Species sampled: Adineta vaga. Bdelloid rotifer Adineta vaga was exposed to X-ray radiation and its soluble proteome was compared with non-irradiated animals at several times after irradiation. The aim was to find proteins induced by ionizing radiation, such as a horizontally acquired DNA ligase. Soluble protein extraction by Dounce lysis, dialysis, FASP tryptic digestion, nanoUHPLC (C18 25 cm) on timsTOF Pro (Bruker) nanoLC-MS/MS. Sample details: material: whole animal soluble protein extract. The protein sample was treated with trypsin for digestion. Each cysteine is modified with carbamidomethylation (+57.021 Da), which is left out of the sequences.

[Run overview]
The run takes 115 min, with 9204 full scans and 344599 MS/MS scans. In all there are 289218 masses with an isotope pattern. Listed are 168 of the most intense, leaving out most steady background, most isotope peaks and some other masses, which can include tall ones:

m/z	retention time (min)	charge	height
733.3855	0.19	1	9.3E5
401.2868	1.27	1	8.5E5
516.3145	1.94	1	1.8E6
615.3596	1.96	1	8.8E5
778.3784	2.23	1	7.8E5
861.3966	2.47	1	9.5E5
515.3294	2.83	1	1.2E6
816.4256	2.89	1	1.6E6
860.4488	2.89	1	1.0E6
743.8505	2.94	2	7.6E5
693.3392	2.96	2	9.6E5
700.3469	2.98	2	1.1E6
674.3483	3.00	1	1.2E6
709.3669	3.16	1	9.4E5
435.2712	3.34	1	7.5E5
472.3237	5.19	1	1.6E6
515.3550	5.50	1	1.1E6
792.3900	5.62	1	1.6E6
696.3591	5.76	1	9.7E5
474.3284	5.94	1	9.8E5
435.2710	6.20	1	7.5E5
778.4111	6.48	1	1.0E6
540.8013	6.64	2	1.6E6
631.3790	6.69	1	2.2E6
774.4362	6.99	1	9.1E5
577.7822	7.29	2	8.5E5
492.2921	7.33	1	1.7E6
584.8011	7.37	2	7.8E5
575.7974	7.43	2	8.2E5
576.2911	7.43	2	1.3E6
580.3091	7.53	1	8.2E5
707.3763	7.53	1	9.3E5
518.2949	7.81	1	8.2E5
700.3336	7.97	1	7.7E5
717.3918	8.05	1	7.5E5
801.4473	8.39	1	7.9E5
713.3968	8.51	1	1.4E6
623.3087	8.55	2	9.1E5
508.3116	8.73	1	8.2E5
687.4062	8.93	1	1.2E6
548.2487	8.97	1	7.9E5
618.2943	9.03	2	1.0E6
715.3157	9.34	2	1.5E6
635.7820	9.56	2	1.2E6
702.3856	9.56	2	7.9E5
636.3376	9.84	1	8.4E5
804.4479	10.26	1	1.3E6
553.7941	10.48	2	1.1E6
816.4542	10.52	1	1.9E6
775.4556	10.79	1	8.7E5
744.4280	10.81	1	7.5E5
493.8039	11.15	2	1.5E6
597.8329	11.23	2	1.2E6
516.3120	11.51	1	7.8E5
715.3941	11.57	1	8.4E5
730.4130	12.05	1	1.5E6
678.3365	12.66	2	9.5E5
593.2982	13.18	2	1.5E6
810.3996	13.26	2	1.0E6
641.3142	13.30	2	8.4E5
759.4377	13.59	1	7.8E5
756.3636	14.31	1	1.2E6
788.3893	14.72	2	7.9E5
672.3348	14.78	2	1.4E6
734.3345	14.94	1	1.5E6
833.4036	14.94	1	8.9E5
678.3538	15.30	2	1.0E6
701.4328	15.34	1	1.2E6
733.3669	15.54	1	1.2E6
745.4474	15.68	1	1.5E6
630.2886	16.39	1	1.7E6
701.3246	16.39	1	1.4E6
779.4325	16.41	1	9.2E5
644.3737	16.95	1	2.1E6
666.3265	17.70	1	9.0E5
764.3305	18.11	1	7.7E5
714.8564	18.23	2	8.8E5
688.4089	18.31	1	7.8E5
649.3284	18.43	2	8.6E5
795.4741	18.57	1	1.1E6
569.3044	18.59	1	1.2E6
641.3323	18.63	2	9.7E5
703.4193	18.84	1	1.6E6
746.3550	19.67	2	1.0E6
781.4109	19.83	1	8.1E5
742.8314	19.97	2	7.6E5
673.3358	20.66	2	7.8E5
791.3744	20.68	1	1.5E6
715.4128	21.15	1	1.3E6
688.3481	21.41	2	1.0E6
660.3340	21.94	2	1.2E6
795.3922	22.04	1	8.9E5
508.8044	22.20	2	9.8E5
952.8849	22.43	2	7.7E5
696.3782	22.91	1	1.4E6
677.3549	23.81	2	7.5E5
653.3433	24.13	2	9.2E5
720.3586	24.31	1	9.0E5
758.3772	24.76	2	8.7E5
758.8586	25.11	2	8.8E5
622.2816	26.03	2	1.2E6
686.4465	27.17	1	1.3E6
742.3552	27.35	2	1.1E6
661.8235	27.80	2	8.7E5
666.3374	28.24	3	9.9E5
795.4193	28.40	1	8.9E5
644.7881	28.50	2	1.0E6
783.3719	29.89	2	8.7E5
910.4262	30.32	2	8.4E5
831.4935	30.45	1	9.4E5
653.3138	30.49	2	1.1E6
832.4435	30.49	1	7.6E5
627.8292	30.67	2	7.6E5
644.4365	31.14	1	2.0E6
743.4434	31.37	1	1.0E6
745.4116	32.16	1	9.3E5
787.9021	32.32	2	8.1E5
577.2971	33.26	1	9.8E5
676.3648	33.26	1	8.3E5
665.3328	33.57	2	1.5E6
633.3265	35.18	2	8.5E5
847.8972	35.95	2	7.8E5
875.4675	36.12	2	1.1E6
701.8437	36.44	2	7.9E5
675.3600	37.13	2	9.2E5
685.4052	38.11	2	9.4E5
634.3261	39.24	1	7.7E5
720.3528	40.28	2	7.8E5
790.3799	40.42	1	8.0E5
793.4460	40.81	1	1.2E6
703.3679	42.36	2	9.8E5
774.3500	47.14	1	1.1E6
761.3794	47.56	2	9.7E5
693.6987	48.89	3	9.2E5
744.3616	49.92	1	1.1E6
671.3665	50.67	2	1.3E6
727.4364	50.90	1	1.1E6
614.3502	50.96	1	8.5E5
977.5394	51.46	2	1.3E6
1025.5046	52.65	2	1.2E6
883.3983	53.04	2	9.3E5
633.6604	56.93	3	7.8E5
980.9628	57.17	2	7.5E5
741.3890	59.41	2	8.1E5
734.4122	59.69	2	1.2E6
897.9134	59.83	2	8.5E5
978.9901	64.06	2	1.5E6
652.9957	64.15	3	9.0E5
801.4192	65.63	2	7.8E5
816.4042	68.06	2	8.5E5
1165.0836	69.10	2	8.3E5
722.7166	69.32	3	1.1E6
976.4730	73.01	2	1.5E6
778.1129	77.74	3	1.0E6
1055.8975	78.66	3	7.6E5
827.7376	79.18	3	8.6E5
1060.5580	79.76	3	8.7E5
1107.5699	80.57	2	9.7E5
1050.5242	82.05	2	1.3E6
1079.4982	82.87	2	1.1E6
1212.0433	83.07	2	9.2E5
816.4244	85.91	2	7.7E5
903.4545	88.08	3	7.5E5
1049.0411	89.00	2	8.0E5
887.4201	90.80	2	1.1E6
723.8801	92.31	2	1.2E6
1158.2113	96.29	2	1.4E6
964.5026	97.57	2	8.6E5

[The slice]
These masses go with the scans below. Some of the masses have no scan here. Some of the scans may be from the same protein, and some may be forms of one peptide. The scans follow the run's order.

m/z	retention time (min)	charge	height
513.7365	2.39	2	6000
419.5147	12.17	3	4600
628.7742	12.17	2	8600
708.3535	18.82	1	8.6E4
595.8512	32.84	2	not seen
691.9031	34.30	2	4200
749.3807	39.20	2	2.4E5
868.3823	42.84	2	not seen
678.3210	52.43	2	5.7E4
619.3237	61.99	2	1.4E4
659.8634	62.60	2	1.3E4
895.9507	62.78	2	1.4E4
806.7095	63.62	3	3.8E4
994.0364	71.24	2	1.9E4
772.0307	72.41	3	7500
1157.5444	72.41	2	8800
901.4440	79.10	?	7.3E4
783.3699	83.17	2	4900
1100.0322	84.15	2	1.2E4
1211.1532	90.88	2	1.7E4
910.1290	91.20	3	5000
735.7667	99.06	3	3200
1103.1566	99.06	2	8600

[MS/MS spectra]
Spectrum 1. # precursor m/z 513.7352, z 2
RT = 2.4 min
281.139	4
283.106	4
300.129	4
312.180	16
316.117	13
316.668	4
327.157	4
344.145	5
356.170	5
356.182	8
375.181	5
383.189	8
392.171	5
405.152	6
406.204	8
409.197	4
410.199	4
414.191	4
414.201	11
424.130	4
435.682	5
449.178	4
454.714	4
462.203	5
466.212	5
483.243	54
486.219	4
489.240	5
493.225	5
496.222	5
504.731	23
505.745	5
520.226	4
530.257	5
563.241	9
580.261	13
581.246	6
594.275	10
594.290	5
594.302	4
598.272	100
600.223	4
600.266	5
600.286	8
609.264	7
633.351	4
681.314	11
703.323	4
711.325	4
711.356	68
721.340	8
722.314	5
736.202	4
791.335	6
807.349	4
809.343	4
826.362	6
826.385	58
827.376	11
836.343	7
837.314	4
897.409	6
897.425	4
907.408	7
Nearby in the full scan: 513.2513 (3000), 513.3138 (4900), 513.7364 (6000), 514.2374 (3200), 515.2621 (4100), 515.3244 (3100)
Peptide call: EADLDGNHR - 0.99
Annotation:
| m/z | ion |
|---|---|
| 312.180 | y2 |
| 316.117 | b3 |
| 344.145 | DLD internal |
| 356.182 | y6++ |
| 409.197 | y3-NH3 |
| 483.243 | y4 |
| 504.731 | prec-H2O++ |
| 580.261 | y5-H2O |
| 581.246 | y5-NH3 |
| 598.272 | y5 |
| 711.356 | y6 |
| 826.385 | y7 |
| 897.425 | y8 |

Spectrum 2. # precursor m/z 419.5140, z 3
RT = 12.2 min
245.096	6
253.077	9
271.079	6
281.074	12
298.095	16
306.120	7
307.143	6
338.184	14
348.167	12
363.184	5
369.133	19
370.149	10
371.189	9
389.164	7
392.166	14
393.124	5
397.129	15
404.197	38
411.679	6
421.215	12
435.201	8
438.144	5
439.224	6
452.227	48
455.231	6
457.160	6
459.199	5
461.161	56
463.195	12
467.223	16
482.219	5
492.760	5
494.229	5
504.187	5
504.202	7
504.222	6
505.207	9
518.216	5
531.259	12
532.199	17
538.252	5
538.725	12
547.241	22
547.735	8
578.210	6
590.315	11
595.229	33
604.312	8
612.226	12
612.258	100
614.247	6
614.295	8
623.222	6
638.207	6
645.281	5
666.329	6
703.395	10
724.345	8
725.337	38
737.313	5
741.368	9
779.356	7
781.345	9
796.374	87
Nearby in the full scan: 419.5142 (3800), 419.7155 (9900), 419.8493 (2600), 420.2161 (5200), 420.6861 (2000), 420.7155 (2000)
Peptide call: YCHALCNYR - 0.99
Annotation:
| m/z | ion |
|---|---|
| 298.095 | CH internal |
| 338.184 | y2 |
| 369.133 | CHA internal |
| 435.201 | y3-NH3 |
| 438.144 | CNY internal |
| 452.227 | y3 |
| 461.161 | b3 |
| 467.223 | y7++ |
| 482.219 | CHAL internal |
| 504.202 | a4 |
| 532.199 | b4 |
| 538.725 | y8-NH3++ |
| 547.241 | y8++ |
| 595.229 | y4-NH3 |
| 612.258 | y4 |
| 645.281 | b5 |
| 725.337 | y5 |
| 779.356 | y6-NH3 |
| 796.374 | y6 |

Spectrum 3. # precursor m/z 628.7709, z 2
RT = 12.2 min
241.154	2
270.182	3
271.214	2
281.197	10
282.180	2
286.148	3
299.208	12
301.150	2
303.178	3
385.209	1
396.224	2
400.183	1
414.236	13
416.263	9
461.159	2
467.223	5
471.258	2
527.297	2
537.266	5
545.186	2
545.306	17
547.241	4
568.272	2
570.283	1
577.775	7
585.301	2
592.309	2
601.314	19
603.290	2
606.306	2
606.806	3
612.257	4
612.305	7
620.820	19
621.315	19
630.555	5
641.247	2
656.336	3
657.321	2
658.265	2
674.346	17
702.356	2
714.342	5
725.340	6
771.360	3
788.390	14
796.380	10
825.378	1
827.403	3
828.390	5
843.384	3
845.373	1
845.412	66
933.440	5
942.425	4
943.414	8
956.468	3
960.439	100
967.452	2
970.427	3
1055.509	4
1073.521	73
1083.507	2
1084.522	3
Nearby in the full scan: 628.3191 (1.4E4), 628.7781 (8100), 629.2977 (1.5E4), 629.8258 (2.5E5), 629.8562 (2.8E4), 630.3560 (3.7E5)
The same neutral mass as scan 2, in a different charge state and at about the same time. Recurring here: that scan's b3, y4, y5, y6, y7++ and y8++.
Peptide call: YCHALCNYR - 0.90
Annotation:
| m/z | ion |
|---|---|
| 461.159 | b3 |
| 467.223 | y7++ |
| 547.241 | y8++ |
| 612.257 | y4 |
| 725.340 | y5 |
| 796.380 | y6 |
| 933.440 | y7 |

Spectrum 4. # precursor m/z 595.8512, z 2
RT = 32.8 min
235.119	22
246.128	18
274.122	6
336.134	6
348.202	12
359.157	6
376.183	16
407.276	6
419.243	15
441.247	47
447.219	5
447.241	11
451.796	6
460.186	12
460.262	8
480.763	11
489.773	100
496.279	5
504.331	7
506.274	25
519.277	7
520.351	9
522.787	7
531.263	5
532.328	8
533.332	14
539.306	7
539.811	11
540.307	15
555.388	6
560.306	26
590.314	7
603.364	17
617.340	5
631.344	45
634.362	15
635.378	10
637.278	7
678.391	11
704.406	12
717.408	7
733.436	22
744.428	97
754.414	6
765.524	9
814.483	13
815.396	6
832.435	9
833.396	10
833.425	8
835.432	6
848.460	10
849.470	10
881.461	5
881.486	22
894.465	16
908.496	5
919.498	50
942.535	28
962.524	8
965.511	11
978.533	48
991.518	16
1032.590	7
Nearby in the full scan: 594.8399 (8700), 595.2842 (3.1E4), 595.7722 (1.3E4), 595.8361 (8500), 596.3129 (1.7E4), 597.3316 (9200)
Peptide call: IVPHLALANDK - 0.99
Annotation:
| m/z | ion |
|---|---|
| 235.119 | PH internal |
| 348.202 | PHL internal |
| 359.157 | y3-NH3 |
| 376.183 | y3 |
| 419.243 | PHLA internal |
| 441.247 | y8++ |
| 447.219 | y4 |
| 480.763 | y9-H2O++ |
| 489.773 | y9++ |
| 532.328 | PHLAL internal |
| 539.306 | y10++ |
| 560.306 | y5 |
| 603.364 | PHLALA internal |
| 631.344 | y6 |
| 744.428 | y7 |
| 881.486 | y8 |
| 978.533 | y9 |

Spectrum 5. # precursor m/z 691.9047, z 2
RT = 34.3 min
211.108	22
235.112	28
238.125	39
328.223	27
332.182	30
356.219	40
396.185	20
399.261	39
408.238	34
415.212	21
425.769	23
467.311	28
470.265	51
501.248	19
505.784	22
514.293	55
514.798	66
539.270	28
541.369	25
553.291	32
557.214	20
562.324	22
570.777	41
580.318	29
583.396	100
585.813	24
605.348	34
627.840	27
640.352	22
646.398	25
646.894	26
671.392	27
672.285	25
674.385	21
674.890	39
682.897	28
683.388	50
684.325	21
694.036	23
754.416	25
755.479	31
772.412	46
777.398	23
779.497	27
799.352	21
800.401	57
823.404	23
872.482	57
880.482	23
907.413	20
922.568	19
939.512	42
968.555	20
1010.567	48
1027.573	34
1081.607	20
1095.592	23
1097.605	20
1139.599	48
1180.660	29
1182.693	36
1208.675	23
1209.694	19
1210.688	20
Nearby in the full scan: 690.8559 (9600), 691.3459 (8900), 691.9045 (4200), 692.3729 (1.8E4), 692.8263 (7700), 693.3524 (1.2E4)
Peptide call: LIEACGRPLVVR - 0.50
Annotation:
| m/z | ion |
|---|---|
| 328.223 | a3 |
| 356.219 | b3 |
| 470.265 | y8-NH3++ |
| 505.784 | b9++ |
| 514.293 | y9++ |
| 514.798 | y9++ isotope |
| 583.396 | y5 |
| 682.897 | prec-H2O++ |
| 683.388 | prec-NH3++ |
| 772.412 | a7 |
| 779.497 | y7-NH3 |
| 800.401 | b7 |
| 939.512 | y8-NH3 |
| 1010.567 | y9-NH3 |
| 1027.573 | y9 |
| 1139.599 | y10-NH3 |
| 1208.675 | b11 |

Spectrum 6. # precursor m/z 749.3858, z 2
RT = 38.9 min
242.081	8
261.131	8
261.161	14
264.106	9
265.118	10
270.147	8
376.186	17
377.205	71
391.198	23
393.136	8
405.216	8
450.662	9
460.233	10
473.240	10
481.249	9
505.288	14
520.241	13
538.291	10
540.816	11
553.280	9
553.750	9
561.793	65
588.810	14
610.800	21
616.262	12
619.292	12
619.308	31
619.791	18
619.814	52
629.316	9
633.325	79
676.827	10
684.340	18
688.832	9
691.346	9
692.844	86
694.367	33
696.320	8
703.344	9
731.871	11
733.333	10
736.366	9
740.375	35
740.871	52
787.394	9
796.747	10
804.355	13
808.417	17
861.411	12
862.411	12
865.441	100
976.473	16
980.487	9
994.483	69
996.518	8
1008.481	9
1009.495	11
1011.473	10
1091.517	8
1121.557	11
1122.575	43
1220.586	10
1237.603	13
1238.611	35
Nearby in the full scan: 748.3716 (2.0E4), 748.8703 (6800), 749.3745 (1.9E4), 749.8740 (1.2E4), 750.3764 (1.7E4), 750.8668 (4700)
Peptide call: IFDKEGNGFITEK - 0.99
Annotation:
| m/z | ion |
|---|---|
| 261.161 | b2 |
| 376.186 | b3 |
| 377.205 | y3 |
| 391.198 | FDK internal |
| 520.241 | FDKE internal |
| 553.280 | y10-NH3++ |
| 561.793 | y10++ |
| 610.800 | y11-NH3++ |
| 619.308 | y11++ |
| 633.325 | b5 |
| 684.340 | y12-NH3++ |
| 692.844 | y12++ |
| 694.367 | y6 |
| 740.375 | prec-H2O++ |
| 740.871 | prec-NH3++ |
| 808.417 | y7 |
| 861.411 | b8 |
| 862.411 | b8 isotope |
| 865.441 | y8 |
| 976.473 | y9-H2O |
| 980.487 | a9 |
| 994.483 | y9 |
| 1008.481 | b9 |
| 1121.557 | b10 |
| 1122.575 | y10 |
| 1220.586 | y11-NH3 |
| 1237.603 | y11 |

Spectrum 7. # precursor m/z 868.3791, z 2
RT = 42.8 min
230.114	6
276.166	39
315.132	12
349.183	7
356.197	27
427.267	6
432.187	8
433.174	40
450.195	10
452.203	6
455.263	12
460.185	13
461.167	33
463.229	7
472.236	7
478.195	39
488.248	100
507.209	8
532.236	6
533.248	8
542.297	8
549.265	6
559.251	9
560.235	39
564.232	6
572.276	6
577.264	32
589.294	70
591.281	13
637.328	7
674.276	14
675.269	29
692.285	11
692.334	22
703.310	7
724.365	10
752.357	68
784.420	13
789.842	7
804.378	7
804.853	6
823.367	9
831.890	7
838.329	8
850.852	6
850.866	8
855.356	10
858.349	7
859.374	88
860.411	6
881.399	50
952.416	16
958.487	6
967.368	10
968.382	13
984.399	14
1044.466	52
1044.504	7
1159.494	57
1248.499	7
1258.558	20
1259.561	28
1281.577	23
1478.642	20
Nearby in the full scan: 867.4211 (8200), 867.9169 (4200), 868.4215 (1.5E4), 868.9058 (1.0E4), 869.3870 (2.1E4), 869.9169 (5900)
Peptide call: GIDGSFDYENNFTEK - 0.70
Annotation:
| m/z | ion |
|---|---|
| 549.265 | a6 |
| 559.251 | b6-H2O |
| 577.264 | b6 |
| 674.276 | b7-H2O |
| 692.285 | b7 |
| 752.357 | y6 |
| 855.356 | b8 |
| 859.374 | prec-H2O++ |
| 881.399 | y7 |
| 984.399 | b9 |
| 1044.466 | y8 |
| 1159.494 | y9 |

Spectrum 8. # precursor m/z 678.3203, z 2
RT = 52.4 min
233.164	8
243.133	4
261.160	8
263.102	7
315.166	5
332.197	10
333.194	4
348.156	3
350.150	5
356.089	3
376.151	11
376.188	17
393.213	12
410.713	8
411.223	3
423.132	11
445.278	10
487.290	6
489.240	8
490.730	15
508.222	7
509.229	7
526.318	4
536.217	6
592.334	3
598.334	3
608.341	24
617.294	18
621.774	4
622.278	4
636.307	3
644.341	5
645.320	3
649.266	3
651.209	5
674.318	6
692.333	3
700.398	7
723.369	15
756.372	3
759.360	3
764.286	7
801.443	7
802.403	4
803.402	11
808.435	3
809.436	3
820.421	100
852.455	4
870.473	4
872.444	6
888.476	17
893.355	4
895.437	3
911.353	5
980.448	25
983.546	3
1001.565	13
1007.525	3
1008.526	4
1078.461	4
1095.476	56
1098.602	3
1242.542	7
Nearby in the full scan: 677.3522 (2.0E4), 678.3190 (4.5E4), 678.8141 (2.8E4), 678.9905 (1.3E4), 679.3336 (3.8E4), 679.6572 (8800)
Peptide call: LFDCPDYLQGK - 0.99
Annotation:
| m/z | ion |
|---|---|
| 233.164 | a2 |
| 261.160 | b2 |
| 263.102 | FD internal |
| 315.166 | y3-NH3 |
| 332.197 | y3 |
| 376.151 | PDY internal |
| 376.188 | b3 |
| 410.713 | y7++ |
| 423.132 | FDC internal |
| 445.278 | y4 |
| 490.730 | y8++ |
| 508.222 | a4 |
| 536.217 | b4 |
| 608.341 | y5 |
| 617.294 | PDYLQ internal |
| 621.774 | y10++ |
| 622.278 | y10++ isotope |
| 674.318 | PDYLQG internal |
| 723.369 | y6 |
| 802.403 | y7-H2O |
| 803.402 | y7-NH3 |
| 820.421 | y7 |
| 893.355 | b7-H2O |
| 911.353 | b7 |
| 980.448 | y8 |
| 1078.461 | y9-NH3 |
| 1095.476 | y9 |
| 1242.542 | y10 |

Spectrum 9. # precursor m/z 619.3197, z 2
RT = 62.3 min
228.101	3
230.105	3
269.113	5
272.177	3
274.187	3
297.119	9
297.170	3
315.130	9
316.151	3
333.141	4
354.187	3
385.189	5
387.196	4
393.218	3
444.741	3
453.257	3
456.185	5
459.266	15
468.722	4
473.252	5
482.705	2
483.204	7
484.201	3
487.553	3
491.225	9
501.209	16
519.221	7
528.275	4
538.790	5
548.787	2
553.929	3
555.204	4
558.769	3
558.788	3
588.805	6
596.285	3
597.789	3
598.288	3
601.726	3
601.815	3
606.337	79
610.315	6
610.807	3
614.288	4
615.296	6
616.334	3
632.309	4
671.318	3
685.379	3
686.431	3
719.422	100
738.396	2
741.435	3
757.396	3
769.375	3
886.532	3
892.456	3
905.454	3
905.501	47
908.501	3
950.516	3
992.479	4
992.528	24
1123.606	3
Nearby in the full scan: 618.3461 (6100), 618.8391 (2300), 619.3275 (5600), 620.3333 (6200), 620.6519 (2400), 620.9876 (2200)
Peptide call: SGTSWLFNAVR - 0.99
Annotation:
| m/z | ion |
|---|---|
| 228.101 | b3-H2O |
| 274.187 | y2 |
| 315.130 | b4-H2O |
| 333.141 | b4 |
| 444.741 | y7-NH3++ |
| 453.257 | y7++ |
| 459.266 | y4 |
| 491.225 | a5 |
| 501.209 | b5-H2O |
| 519.221 | b5 |
| 538.790 | y9-NH3++ |
| 606.337 | y5 |
| 610.315 | prec-H2O++ |
| 610.807 | prec-NH3++ |
| 614.288 | b6-H2O |
| 632.309 | b6 |
| 719.422 | y6 |
| 905.501 | y7 |
| 992.528 | y8 |

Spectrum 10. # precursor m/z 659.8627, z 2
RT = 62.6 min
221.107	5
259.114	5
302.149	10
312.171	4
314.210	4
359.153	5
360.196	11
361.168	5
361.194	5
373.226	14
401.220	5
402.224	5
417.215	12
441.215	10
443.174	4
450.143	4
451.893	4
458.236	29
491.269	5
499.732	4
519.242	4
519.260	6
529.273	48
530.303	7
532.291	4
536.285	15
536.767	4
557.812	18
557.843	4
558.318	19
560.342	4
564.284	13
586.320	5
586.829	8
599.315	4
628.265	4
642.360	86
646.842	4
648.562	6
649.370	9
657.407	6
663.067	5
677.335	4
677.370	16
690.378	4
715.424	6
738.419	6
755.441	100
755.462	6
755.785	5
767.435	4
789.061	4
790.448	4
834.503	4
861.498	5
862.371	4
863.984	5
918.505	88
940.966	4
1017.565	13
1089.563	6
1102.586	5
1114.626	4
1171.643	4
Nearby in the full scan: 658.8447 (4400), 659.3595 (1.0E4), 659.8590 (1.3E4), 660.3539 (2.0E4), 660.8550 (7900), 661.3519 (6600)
Peptide call: FGPVYIIAGPER - 0.99
Annotation:
| m/z | ion |
|---|---|
| 302.149 | b3 |
| 373.226 | a4 |
| 401.220 | b4 |
| 417.215 | GPVY internal |
| 441.215 | y4-NH3 |
| 458.236 | y4 |
| 529.273 | y5 |
| 536.285 | a5 |
| 557.812 | y10++ |
| 558.318 | y10++ isotope |
| 564.284 | b5 |
| 586.320 | y11++ |
| 642.360 | y6 |
| 649.370 | a6 |
| 677.370 | b6 |
| 738.419 | y7-NH3 |
| 755.441 | y7 |
| 790.448 | b7 |
| 861.498 | b8 |
| 918.505 | b9 |
| 1017.565 | y9 |
| 1114.626 | y10 |
| 1171.643 | y11 |

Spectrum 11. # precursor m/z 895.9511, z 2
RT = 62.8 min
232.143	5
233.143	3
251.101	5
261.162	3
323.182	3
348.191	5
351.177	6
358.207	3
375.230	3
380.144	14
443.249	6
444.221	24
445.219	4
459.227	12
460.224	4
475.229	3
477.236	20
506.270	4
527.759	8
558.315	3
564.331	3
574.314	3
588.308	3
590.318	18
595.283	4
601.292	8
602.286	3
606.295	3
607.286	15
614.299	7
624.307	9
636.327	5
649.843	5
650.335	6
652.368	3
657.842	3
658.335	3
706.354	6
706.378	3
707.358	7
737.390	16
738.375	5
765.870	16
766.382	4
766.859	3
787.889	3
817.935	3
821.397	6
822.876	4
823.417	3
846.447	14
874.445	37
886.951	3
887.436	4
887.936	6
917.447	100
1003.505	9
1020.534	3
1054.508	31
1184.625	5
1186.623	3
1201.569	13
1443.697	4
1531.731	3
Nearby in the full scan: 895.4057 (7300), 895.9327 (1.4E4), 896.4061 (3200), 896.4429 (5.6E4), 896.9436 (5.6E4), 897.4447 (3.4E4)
Peptide call: unknown

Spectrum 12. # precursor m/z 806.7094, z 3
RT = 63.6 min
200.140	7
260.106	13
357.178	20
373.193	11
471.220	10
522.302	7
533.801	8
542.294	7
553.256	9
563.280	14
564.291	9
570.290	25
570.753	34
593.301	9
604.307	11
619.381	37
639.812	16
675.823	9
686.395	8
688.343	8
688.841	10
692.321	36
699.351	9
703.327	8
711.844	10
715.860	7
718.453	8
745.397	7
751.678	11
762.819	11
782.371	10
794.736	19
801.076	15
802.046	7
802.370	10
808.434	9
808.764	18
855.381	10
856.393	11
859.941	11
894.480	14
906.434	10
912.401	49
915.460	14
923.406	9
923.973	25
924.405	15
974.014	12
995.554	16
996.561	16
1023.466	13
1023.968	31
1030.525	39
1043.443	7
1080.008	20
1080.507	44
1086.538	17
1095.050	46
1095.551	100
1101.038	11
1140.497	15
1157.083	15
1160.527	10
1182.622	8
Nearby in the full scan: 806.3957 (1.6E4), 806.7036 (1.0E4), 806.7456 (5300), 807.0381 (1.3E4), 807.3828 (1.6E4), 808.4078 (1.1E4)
Peptide call: VCISILHAPGDDPMGYETSAER - 0.99
Annotation:
| m/z | ion |
|---|---|
| 260.106 | b2 |
| 373.193 | b3 |
| 563.280 | y5 |
| 570.753 | y10++ |
| 639.812 | b12++ |
| 686.395 | b6 |
| 688.343 | b13++ |
| 688.841 | b13++ isotope |
| 692.321 | y6 |
| 762.819 | y14++ |
| 782.371 | b15++ |
| 855.381 | y7 |
| 894.480 | b8 |
| 912.401 | y8 |
| 923.406 | y17++ |
| 1023.466 | y19++ |
| 1043.443 | y9 |
| 1080.008 | y20++ |
| 1080.507 | y20++ isotope |
| 1140.497 | y10 |
Looks chimeric with: NLENVQTEHGIDAGGYVPVLYK, charge 3, m/z 806.08; its peaks: b3 357.178, b4 471.220, b5 570.290, y5 619.381, y6 718.453, y9 995.554

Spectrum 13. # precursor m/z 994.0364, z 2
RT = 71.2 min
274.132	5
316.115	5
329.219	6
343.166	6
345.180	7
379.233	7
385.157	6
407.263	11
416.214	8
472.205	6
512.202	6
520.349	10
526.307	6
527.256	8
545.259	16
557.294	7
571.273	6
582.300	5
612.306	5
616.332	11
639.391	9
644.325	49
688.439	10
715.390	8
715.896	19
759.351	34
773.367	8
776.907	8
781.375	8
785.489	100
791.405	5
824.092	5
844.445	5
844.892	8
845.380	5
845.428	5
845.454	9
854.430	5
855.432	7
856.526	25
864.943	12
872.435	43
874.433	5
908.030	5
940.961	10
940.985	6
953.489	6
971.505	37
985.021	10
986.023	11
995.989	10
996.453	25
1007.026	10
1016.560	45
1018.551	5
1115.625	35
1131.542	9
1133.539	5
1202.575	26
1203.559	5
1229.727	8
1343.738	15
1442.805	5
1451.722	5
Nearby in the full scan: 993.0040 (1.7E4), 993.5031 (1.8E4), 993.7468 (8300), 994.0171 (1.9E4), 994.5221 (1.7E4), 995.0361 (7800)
Peptide call: not identified

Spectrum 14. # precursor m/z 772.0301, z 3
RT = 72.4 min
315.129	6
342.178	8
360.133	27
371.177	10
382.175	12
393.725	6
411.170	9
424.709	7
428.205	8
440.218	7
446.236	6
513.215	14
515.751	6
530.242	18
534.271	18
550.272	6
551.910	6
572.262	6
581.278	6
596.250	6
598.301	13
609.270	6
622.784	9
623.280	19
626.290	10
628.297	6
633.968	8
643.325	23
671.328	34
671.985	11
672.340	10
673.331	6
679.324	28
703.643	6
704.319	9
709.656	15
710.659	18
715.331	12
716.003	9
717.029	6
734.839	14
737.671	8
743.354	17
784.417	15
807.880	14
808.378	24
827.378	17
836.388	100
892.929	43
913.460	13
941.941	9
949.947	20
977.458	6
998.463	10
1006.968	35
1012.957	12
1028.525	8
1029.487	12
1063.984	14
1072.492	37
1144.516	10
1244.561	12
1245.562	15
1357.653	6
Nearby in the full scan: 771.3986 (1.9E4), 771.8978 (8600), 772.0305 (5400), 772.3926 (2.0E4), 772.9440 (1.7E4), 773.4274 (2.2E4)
Peptide call: AVMNNLGEQLTDDELHDMIR - 0.99
Annotation:
| m/z | ion |
|---|---|
| 315.129 | GEQ internal |
| 342.178 | NNL internal |
| 360.133 | MNN internal |
| 513.215 | b5-NH3 |
| 530.242 | b5 |
| 534.271 | y4 |
| 572.262 | y9++ |
| 622.784 | y10++ |
| 626.290 | b6-NH3 |
| 643.325 | b6 |
| 671.328 | y5 |
| 679.324 | y11++ |
| 715.331 | y18+++ |
| 734.839 | y12-NH3++ |
| 743.354 | y12++ |
| 784.417 | y6 |
| 807.880 | y13++ |
| 808.378 | y13++ isotope |
| 827.378 | y14-H2O++ |
| 836.388 | y14++ |
| 892.929 | y15++ |
| 913.460 | y7 |
| 949.947 | y16++ |
| 998.463 | y17-NH3++ |
| 1006.968 | y17++ |
| 1063.984 | y18-NH3++ |
| 1072.492 | y18++ |
| 1244.561 | y10 |
| 1245.562 | y10 isotope |
| 1357.653 | y11 |

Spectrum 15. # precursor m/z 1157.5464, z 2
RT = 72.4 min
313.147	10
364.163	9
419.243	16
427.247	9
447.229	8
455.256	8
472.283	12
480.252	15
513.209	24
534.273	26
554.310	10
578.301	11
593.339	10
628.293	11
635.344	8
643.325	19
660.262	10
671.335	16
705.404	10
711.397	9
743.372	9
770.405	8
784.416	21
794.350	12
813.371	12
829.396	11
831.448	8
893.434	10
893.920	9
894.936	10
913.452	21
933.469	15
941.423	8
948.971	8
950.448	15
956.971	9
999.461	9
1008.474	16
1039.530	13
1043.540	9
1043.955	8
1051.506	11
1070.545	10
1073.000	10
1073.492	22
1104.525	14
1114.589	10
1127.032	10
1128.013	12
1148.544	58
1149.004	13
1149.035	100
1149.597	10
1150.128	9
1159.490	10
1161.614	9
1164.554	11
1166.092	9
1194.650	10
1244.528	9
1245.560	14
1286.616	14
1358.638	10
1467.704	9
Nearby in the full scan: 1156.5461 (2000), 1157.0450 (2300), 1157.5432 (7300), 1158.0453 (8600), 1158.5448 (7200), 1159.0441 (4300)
The same neutral mass as scan 14, at another charge and at about the same time. Shared peaks include scan 14's b6, y4, y5, y6 and y7.
Peptide call: AVMNNLGEQLTDDELHDMIR - 0.90
Annotation:
| m/z | ion |
|---|---|
| 419.243 | y3 |
| 513.209 | b5-NH3 |
| 534.273 | y4 |
| 643.325 | b6 |
| 671.335 | y5 |
| 784.416 | y6 |
| 829.396 | b8 |
| 913.452 | y7 |
| 941.423 | y16-NH3++ |
| 1070.545 | b10 |
| 1148.544 | prec-H2O++ |
| 1149.035 | prec-NH3++ |
| 1286.616 | b12 |
| 1467.704 | y12-H2O |

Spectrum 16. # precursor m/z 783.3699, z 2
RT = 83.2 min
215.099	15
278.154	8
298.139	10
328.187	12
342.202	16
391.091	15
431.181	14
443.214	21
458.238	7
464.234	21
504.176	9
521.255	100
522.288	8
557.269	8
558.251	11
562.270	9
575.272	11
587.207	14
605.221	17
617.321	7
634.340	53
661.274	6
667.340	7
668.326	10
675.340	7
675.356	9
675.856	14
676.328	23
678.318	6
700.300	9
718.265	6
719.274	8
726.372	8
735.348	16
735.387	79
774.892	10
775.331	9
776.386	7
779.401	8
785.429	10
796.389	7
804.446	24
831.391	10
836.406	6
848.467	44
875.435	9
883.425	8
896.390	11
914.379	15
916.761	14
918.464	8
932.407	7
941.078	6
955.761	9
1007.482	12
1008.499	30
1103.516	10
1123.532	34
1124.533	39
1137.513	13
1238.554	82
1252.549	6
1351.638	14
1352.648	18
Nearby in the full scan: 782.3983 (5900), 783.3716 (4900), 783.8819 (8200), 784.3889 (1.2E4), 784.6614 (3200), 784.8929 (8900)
Peptide call: DVIDDCLTIGWMK - 0.99
Annotation:
| m/z | ion |
|---|---|
| 278.154 | y2 |
| 328.187 | b3 |
| 391.091 | DDC internal |
| 443.214 | b4 |
| 458.238 | TIGW internal |
| 464.234 | y3 |
| 504.176 | IDDC internal |
| 521.255 | y4 |
| 562.270 | y9++ |
| 617.321 | y5-NH3 |
| 634.340 | y5 |
| 676.328 | y11++ |
| 718.265 | b6 |
| 735.387 | y6 |
| 848.467 | y7 |
| 932.407 | b8 |
| 1008.499 | y8 |
| 1123.532 | y9 |
| 1124.533 | y9 isotope |
| 1238.554 | y10 |
| 1351.638 | y11 |
| 1352.648 | y11 isotope |

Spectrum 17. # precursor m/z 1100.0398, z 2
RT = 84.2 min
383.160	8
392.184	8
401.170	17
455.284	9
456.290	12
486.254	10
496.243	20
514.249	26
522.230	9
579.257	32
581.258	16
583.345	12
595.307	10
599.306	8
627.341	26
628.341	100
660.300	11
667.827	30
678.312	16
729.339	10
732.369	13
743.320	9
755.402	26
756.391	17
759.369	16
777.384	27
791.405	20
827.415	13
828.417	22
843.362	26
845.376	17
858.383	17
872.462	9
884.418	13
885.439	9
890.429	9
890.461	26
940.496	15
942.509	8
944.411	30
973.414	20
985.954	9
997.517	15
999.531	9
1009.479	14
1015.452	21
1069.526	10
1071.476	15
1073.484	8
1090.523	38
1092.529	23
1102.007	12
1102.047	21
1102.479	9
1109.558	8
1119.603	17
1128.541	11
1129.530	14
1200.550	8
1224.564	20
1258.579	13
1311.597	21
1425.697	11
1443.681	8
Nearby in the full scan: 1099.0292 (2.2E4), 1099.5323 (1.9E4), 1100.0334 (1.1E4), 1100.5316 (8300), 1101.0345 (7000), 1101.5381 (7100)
Peptide call: ILLDQEDIELASEYDQFR via the M+2 peak - 0.90
Annotation:
| m/z | ion |
|---|---|
| 455.284 | b4 |
| 583.345 | b5 |
| 827.415 | b7 |
| 828.417 | b7 isotope |
| 940.496 | b8 |
| 944.411 | y7 |
| 985.954 | y16++ |
| 1015.452 | y8 |
| 1069.526 | b9 |
| 1090.523 | prec-NH3++ |
| 1128.541 | y9 |

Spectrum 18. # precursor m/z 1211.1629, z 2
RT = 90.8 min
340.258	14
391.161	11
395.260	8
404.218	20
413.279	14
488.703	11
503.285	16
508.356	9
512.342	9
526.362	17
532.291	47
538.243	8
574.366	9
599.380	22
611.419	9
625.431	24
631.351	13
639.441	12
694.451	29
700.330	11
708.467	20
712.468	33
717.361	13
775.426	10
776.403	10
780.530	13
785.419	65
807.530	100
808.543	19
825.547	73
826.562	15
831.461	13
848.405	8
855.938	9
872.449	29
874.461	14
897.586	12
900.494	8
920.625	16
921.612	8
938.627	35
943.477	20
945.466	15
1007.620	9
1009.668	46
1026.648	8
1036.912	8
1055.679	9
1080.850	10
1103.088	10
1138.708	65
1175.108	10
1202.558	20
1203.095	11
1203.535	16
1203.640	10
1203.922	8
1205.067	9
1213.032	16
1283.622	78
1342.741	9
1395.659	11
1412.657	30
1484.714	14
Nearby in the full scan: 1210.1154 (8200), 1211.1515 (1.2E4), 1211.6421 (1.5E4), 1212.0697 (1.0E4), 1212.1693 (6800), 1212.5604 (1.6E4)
Peptide call: ILLSVVSLLAEPNEASPANVDAAK - 0.99
Annotation:
| m/z | ion |
|---|---|
| 340.258 | b3 |
| 404.218 | y4 |
| 413.279 | LLSV internal |
| 503.285 | y5 |
| 508.356 | b5-H2O |
| 526.362 | b5 |
| 625.431 | b6 |
| 694.451 | b7-H2O |
| 712.468 | b7 |
| 785.419 | y8 |
| 807.530 | b8-H2O |
| 825.547 | b8 |
| 872.449 | y9 |
| 920.625 | b9-H2O |
| 938.627 | b9 |
| 943.477 | y10 |
| 1009.668 | b10 |
| 1138.708 | b11 |
| 1283.622 | y13 |
| 1395.659 | y14-NH3 |
| 1412.657 | y14 |
Looks chimeric with: FDGALNVDLNEFQTNLVPYPR, charge 2, m/z 1211.61; its peaks: b4 391.161, y4 532.291, b7 717.361, b9 945.466

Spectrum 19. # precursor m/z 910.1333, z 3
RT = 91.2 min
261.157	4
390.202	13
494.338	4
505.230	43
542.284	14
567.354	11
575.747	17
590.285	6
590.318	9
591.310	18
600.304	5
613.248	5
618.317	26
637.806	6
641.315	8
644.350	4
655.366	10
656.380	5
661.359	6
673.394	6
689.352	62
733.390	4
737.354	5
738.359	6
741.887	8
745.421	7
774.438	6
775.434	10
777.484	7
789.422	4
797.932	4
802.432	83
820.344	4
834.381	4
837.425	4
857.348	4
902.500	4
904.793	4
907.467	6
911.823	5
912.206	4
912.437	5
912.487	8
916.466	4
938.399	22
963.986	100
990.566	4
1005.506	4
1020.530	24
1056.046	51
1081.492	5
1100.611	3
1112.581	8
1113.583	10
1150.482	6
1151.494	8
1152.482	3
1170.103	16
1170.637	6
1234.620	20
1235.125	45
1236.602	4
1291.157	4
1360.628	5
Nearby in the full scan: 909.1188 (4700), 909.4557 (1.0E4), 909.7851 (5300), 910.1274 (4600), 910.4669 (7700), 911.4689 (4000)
Peptide call: FLEDIALPVLEKPLPDPVEDCYR - 0.99
Annotation:
| m/z | ion |
|---|---|
| 261.157 | b2 |
| 390.202 | b3 |
| 505.230 | b4 |
| 567.354 | PVLEK internal |
| 575.747 | y9++ |
| 590.318 | a5 |
| 600.304 | b5-H2O |
| 613.248 | y4 |
| 618.317 | b5 |
| 661.359 | a6 |
| 689.352 | b6 |
| 774.438 | a7 |
| 802.432 | b7 |
| 938.399 | y7 |
| 963.986 | y16++ |
| 1020.530 | y17++ |
| 1056.046 | y18++ |
| 1112.581 | y19++ |
| 1150.482 | y9 |
| 1151.494 | y9 isotope |
| 1170.103 | y20++ |
| 1234.620 | y21++ |
| 1235.125 | y21++ isotope |
| 1291.157 | y22++ |
| 1360.628 | y11 |

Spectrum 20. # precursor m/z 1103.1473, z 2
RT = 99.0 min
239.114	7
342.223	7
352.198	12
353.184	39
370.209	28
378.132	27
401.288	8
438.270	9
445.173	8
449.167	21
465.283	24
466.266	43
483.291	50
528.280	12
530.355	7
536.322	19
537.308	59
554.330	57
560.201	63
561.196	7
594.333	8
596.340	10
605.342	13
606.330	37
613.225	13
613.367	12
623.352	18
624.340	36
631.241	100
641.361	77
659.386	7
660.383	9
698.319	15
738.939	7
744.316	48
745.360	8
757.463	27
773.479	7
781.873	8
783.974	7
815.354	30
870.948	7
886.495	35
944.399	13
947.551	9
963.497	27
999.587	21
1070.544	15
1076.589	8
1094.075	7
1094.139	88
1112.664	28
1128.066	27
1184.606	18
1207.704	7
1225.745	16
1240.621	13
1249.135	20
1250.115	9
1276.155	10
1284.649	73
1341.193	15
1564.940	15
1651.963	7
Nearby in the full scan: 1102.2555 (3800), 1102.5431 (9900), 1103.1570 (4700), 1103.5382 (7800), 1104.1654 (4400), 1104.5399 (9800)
Peptide call: QQIIASPEIIIIEDLQILR - 0.99
Annotation:
| m/z | ion |
|---|---|
| 239.114 | b2-H2O |
| 352.198 | b3-H2O |
| 353.184 | b3-NH3 |
| 370.209 | b3 |
| 401.288 | y3 |
| 465.283 | b4-H2O |
| 466.266 | b4-NH3 |
| 483.291 | b4 |
| 536.322 | b5-H2O |
| 537.308 | b5-NH3 |
| 554.330 | b5 |
| 613.367 | y10++ |
| 623.352 | b6-H2O |
| 624.340 | b6-NH3 |
| 641.361 | b6 |
| 757.463 | y6 |
| 886.495 | y7 |
| 963.497 | b9-NH3 |
| 999.587 | y8 |
| 1076.589 | b10-NH3 |
| 1094.139 | prec-H2O++ |
| 1112.664 | y9 |
| 1225.745 | y10 |
| 1564.940 | y13 |
| 1651.963 | y14 |

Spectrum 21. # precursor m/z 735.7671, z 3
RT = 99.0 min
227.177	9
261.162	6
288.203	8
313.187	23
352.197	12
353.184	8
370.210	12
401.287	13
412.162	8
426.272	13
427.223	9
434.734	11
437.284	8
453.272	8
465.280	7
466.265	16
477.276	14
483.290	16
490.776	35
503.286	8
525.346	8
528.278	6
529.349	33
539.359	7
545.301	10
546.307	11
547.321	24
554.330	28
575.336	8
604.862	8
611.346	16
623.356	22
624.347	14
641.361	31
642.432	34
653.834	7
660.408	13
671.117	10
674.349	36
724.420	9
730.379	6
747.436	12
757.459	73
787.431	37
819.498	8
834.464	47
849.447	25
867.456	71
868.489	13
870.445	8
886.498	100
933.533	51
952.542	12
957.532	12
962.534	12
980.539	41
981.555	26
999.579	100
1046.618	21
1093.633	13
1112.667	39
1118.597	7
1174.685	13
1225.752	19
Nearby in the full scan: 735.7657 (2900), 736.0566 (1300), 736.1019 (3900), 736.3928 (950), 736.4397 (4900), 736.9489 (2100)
Same neutral mass as scan 20, at another charge and at about the same time. The peaks in common include that scan's b5, b6, y3, y6, y7, y8, y9 and y10.
Peptide call: QQIIASPEIIIIEDLQILR - 0.99
Annotation:
| m/z | ion |
|---|---|
| 227.177 | II internal |
| 288.203 | y2 |
| 352.197 | b3-H2O |
| 353.184 | b3-NH3 |
| 370.210 | b3 |
| 401.287 | y3 |
| 426.272 | QIIA internal |
| 453.272 | PEII internal |
| 465.280 | b4-H2O |
| 466.265 | b4-NH3 |
| 483.290 | b4 |
| 529.349 | y4 |
| 554.330 | b5 |
| 604.862 | y10-NH3++ |
| 623.356 | b6-H2O |
| 641.361 | b6 |
| 642.432 | y5 |
| 757.459 | y6 |
| 849.447 | b8-H2O |
| 867.456 | b8 |
| 868.489 | y7-H2O |
| 886.498 | y7 |
| 952.542 | a9 |
| 962.534 | b9-H2O |
| 980.539 | b9 |
| 999.579 | y8 |
| 1093.633 | b10 |
| 1112.667 | y9 |
| 1225.752 | y10 |

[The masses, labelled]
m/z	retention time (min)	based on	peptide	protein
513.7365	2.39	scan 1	EADLDGNHR	EF-hand domain-containing protein (A0A813SAW2)
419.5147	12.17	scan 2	YCHALCNYR	Sulfotransferase domain-containing protein (A0A813TNQ3)
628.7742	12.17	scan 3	YCHALCNYR	Sulfotransferase domain-containing protein (A0A813TNQ3)
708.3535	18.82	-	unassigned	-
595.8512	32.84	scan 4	IVPHLALANDK	Ubiquitin-conjugating enzyme E2 G2 (A0A814GLJ9) (or a close relative)
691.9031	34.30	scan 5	LIEACGRPLVVR (only a guess)	Sulfotransferase domain-containing protein (A0A813TNQ3), if the peptide is right
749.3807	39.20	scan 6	IFDKEGNGFITEK	EF-hand domain-containing protein (A0A813SAW2)
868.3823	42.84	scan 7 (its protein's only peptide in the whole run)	GIDGSFDYENNFTEK (uncertain)	Uncharacterized protein (A0A815YUH5), if the peptide is right (rests on one peptide)
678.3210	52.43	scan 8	LFDCPDYLQGK	a variant or close relative of Sulfotransferase domain-containing protein (A0A813TNQ3)
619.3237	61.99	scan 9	SGTSWLFNAVR	Sulfotransferase domain-containing protein (A0A813TNQ3)
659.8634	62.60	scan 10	FGPVYIIAGPER	Sulfotransferase domain-containing protein (A0A813TNQ3)
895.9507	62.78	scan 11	unassigned	-
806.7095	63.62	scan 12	VCISILHAPGDDPMGYETSAER	Ubiquitin-conjugating enzyme E2 G2 (A0A814GLJ9)
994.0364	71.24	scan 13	unassigned	-
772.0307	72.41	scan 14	AVMNNLGEQLTDDELHDMIR	EF-hand domain-containing protein (A0A813SAW2)
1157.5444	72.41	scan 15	AVMNNLGEQLTDDELHDMIR	EF-hand domain-containing protein (A0A813SAW2)
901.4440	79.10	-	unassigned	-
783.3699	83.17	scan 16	DVIDDCLTIGWMK	Sulfotransferase domain-containing protein (A0A813TNQ3)
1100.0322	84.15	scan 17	ILLDQEDIELASEYDQFR via the M+2 peak	Ubiquitin-conjugating enzyme E2 G2 (A0A814GLJ9)
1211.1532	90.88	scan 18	ILLSVVSLLAEPNEASPANVDAAK	Ubiquitin-conjugating enzyme E2 G2 (A0A814GLJ9)
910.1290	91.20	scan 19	FLEDIALPVLEKPLPDPVEDCYR	Ubiquitin-conjugating enzyme E2 G2 (A0A814GLJ9)
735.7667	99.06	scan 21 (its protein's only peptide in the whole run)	QQIIASPEIIIIEDLQILR	tRNA-uridine aminocarboxypropyltransferase (A0A818I213) (rests on one peptide)
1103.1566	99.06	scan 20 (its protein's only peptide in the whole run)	QQIIASPEIIIIEDLQILR	tRNA-uridine aminocarboxypropyltransferase (A0A818I213) (rests on one peptide)

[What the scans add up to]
- Scans 1, 6, 14 and 15: 3 peptides of EF-hand domain-containing protein (EDS130_LOCUS4426, A0A813SAW2, Adineta ricciae). These scans cover residues 98-110 and 114-142 of its 198 residues.
- Scans 2, 3, 8, 9, 10 and 16: 5 peptides of Sulfotransferase domain-containing protein (EDS130_LOCUS5385, A0A813TNQ3, Adineta ricciae) or of its close relatives. Scan 5 may belong here too.
- Scans 4, 12, 17, 18 and 19: 5 peptides of Ubiquitin-conjugating enzyme E2 G2 (EDS130_LOCUS14738, A0A814GLJ9, Adineta ricciae). These scans cover residues 36-58, 65-82, 130-140, 330-351 and 361-384 of its 407 residues. 1 of the peptides could also come from a close relative.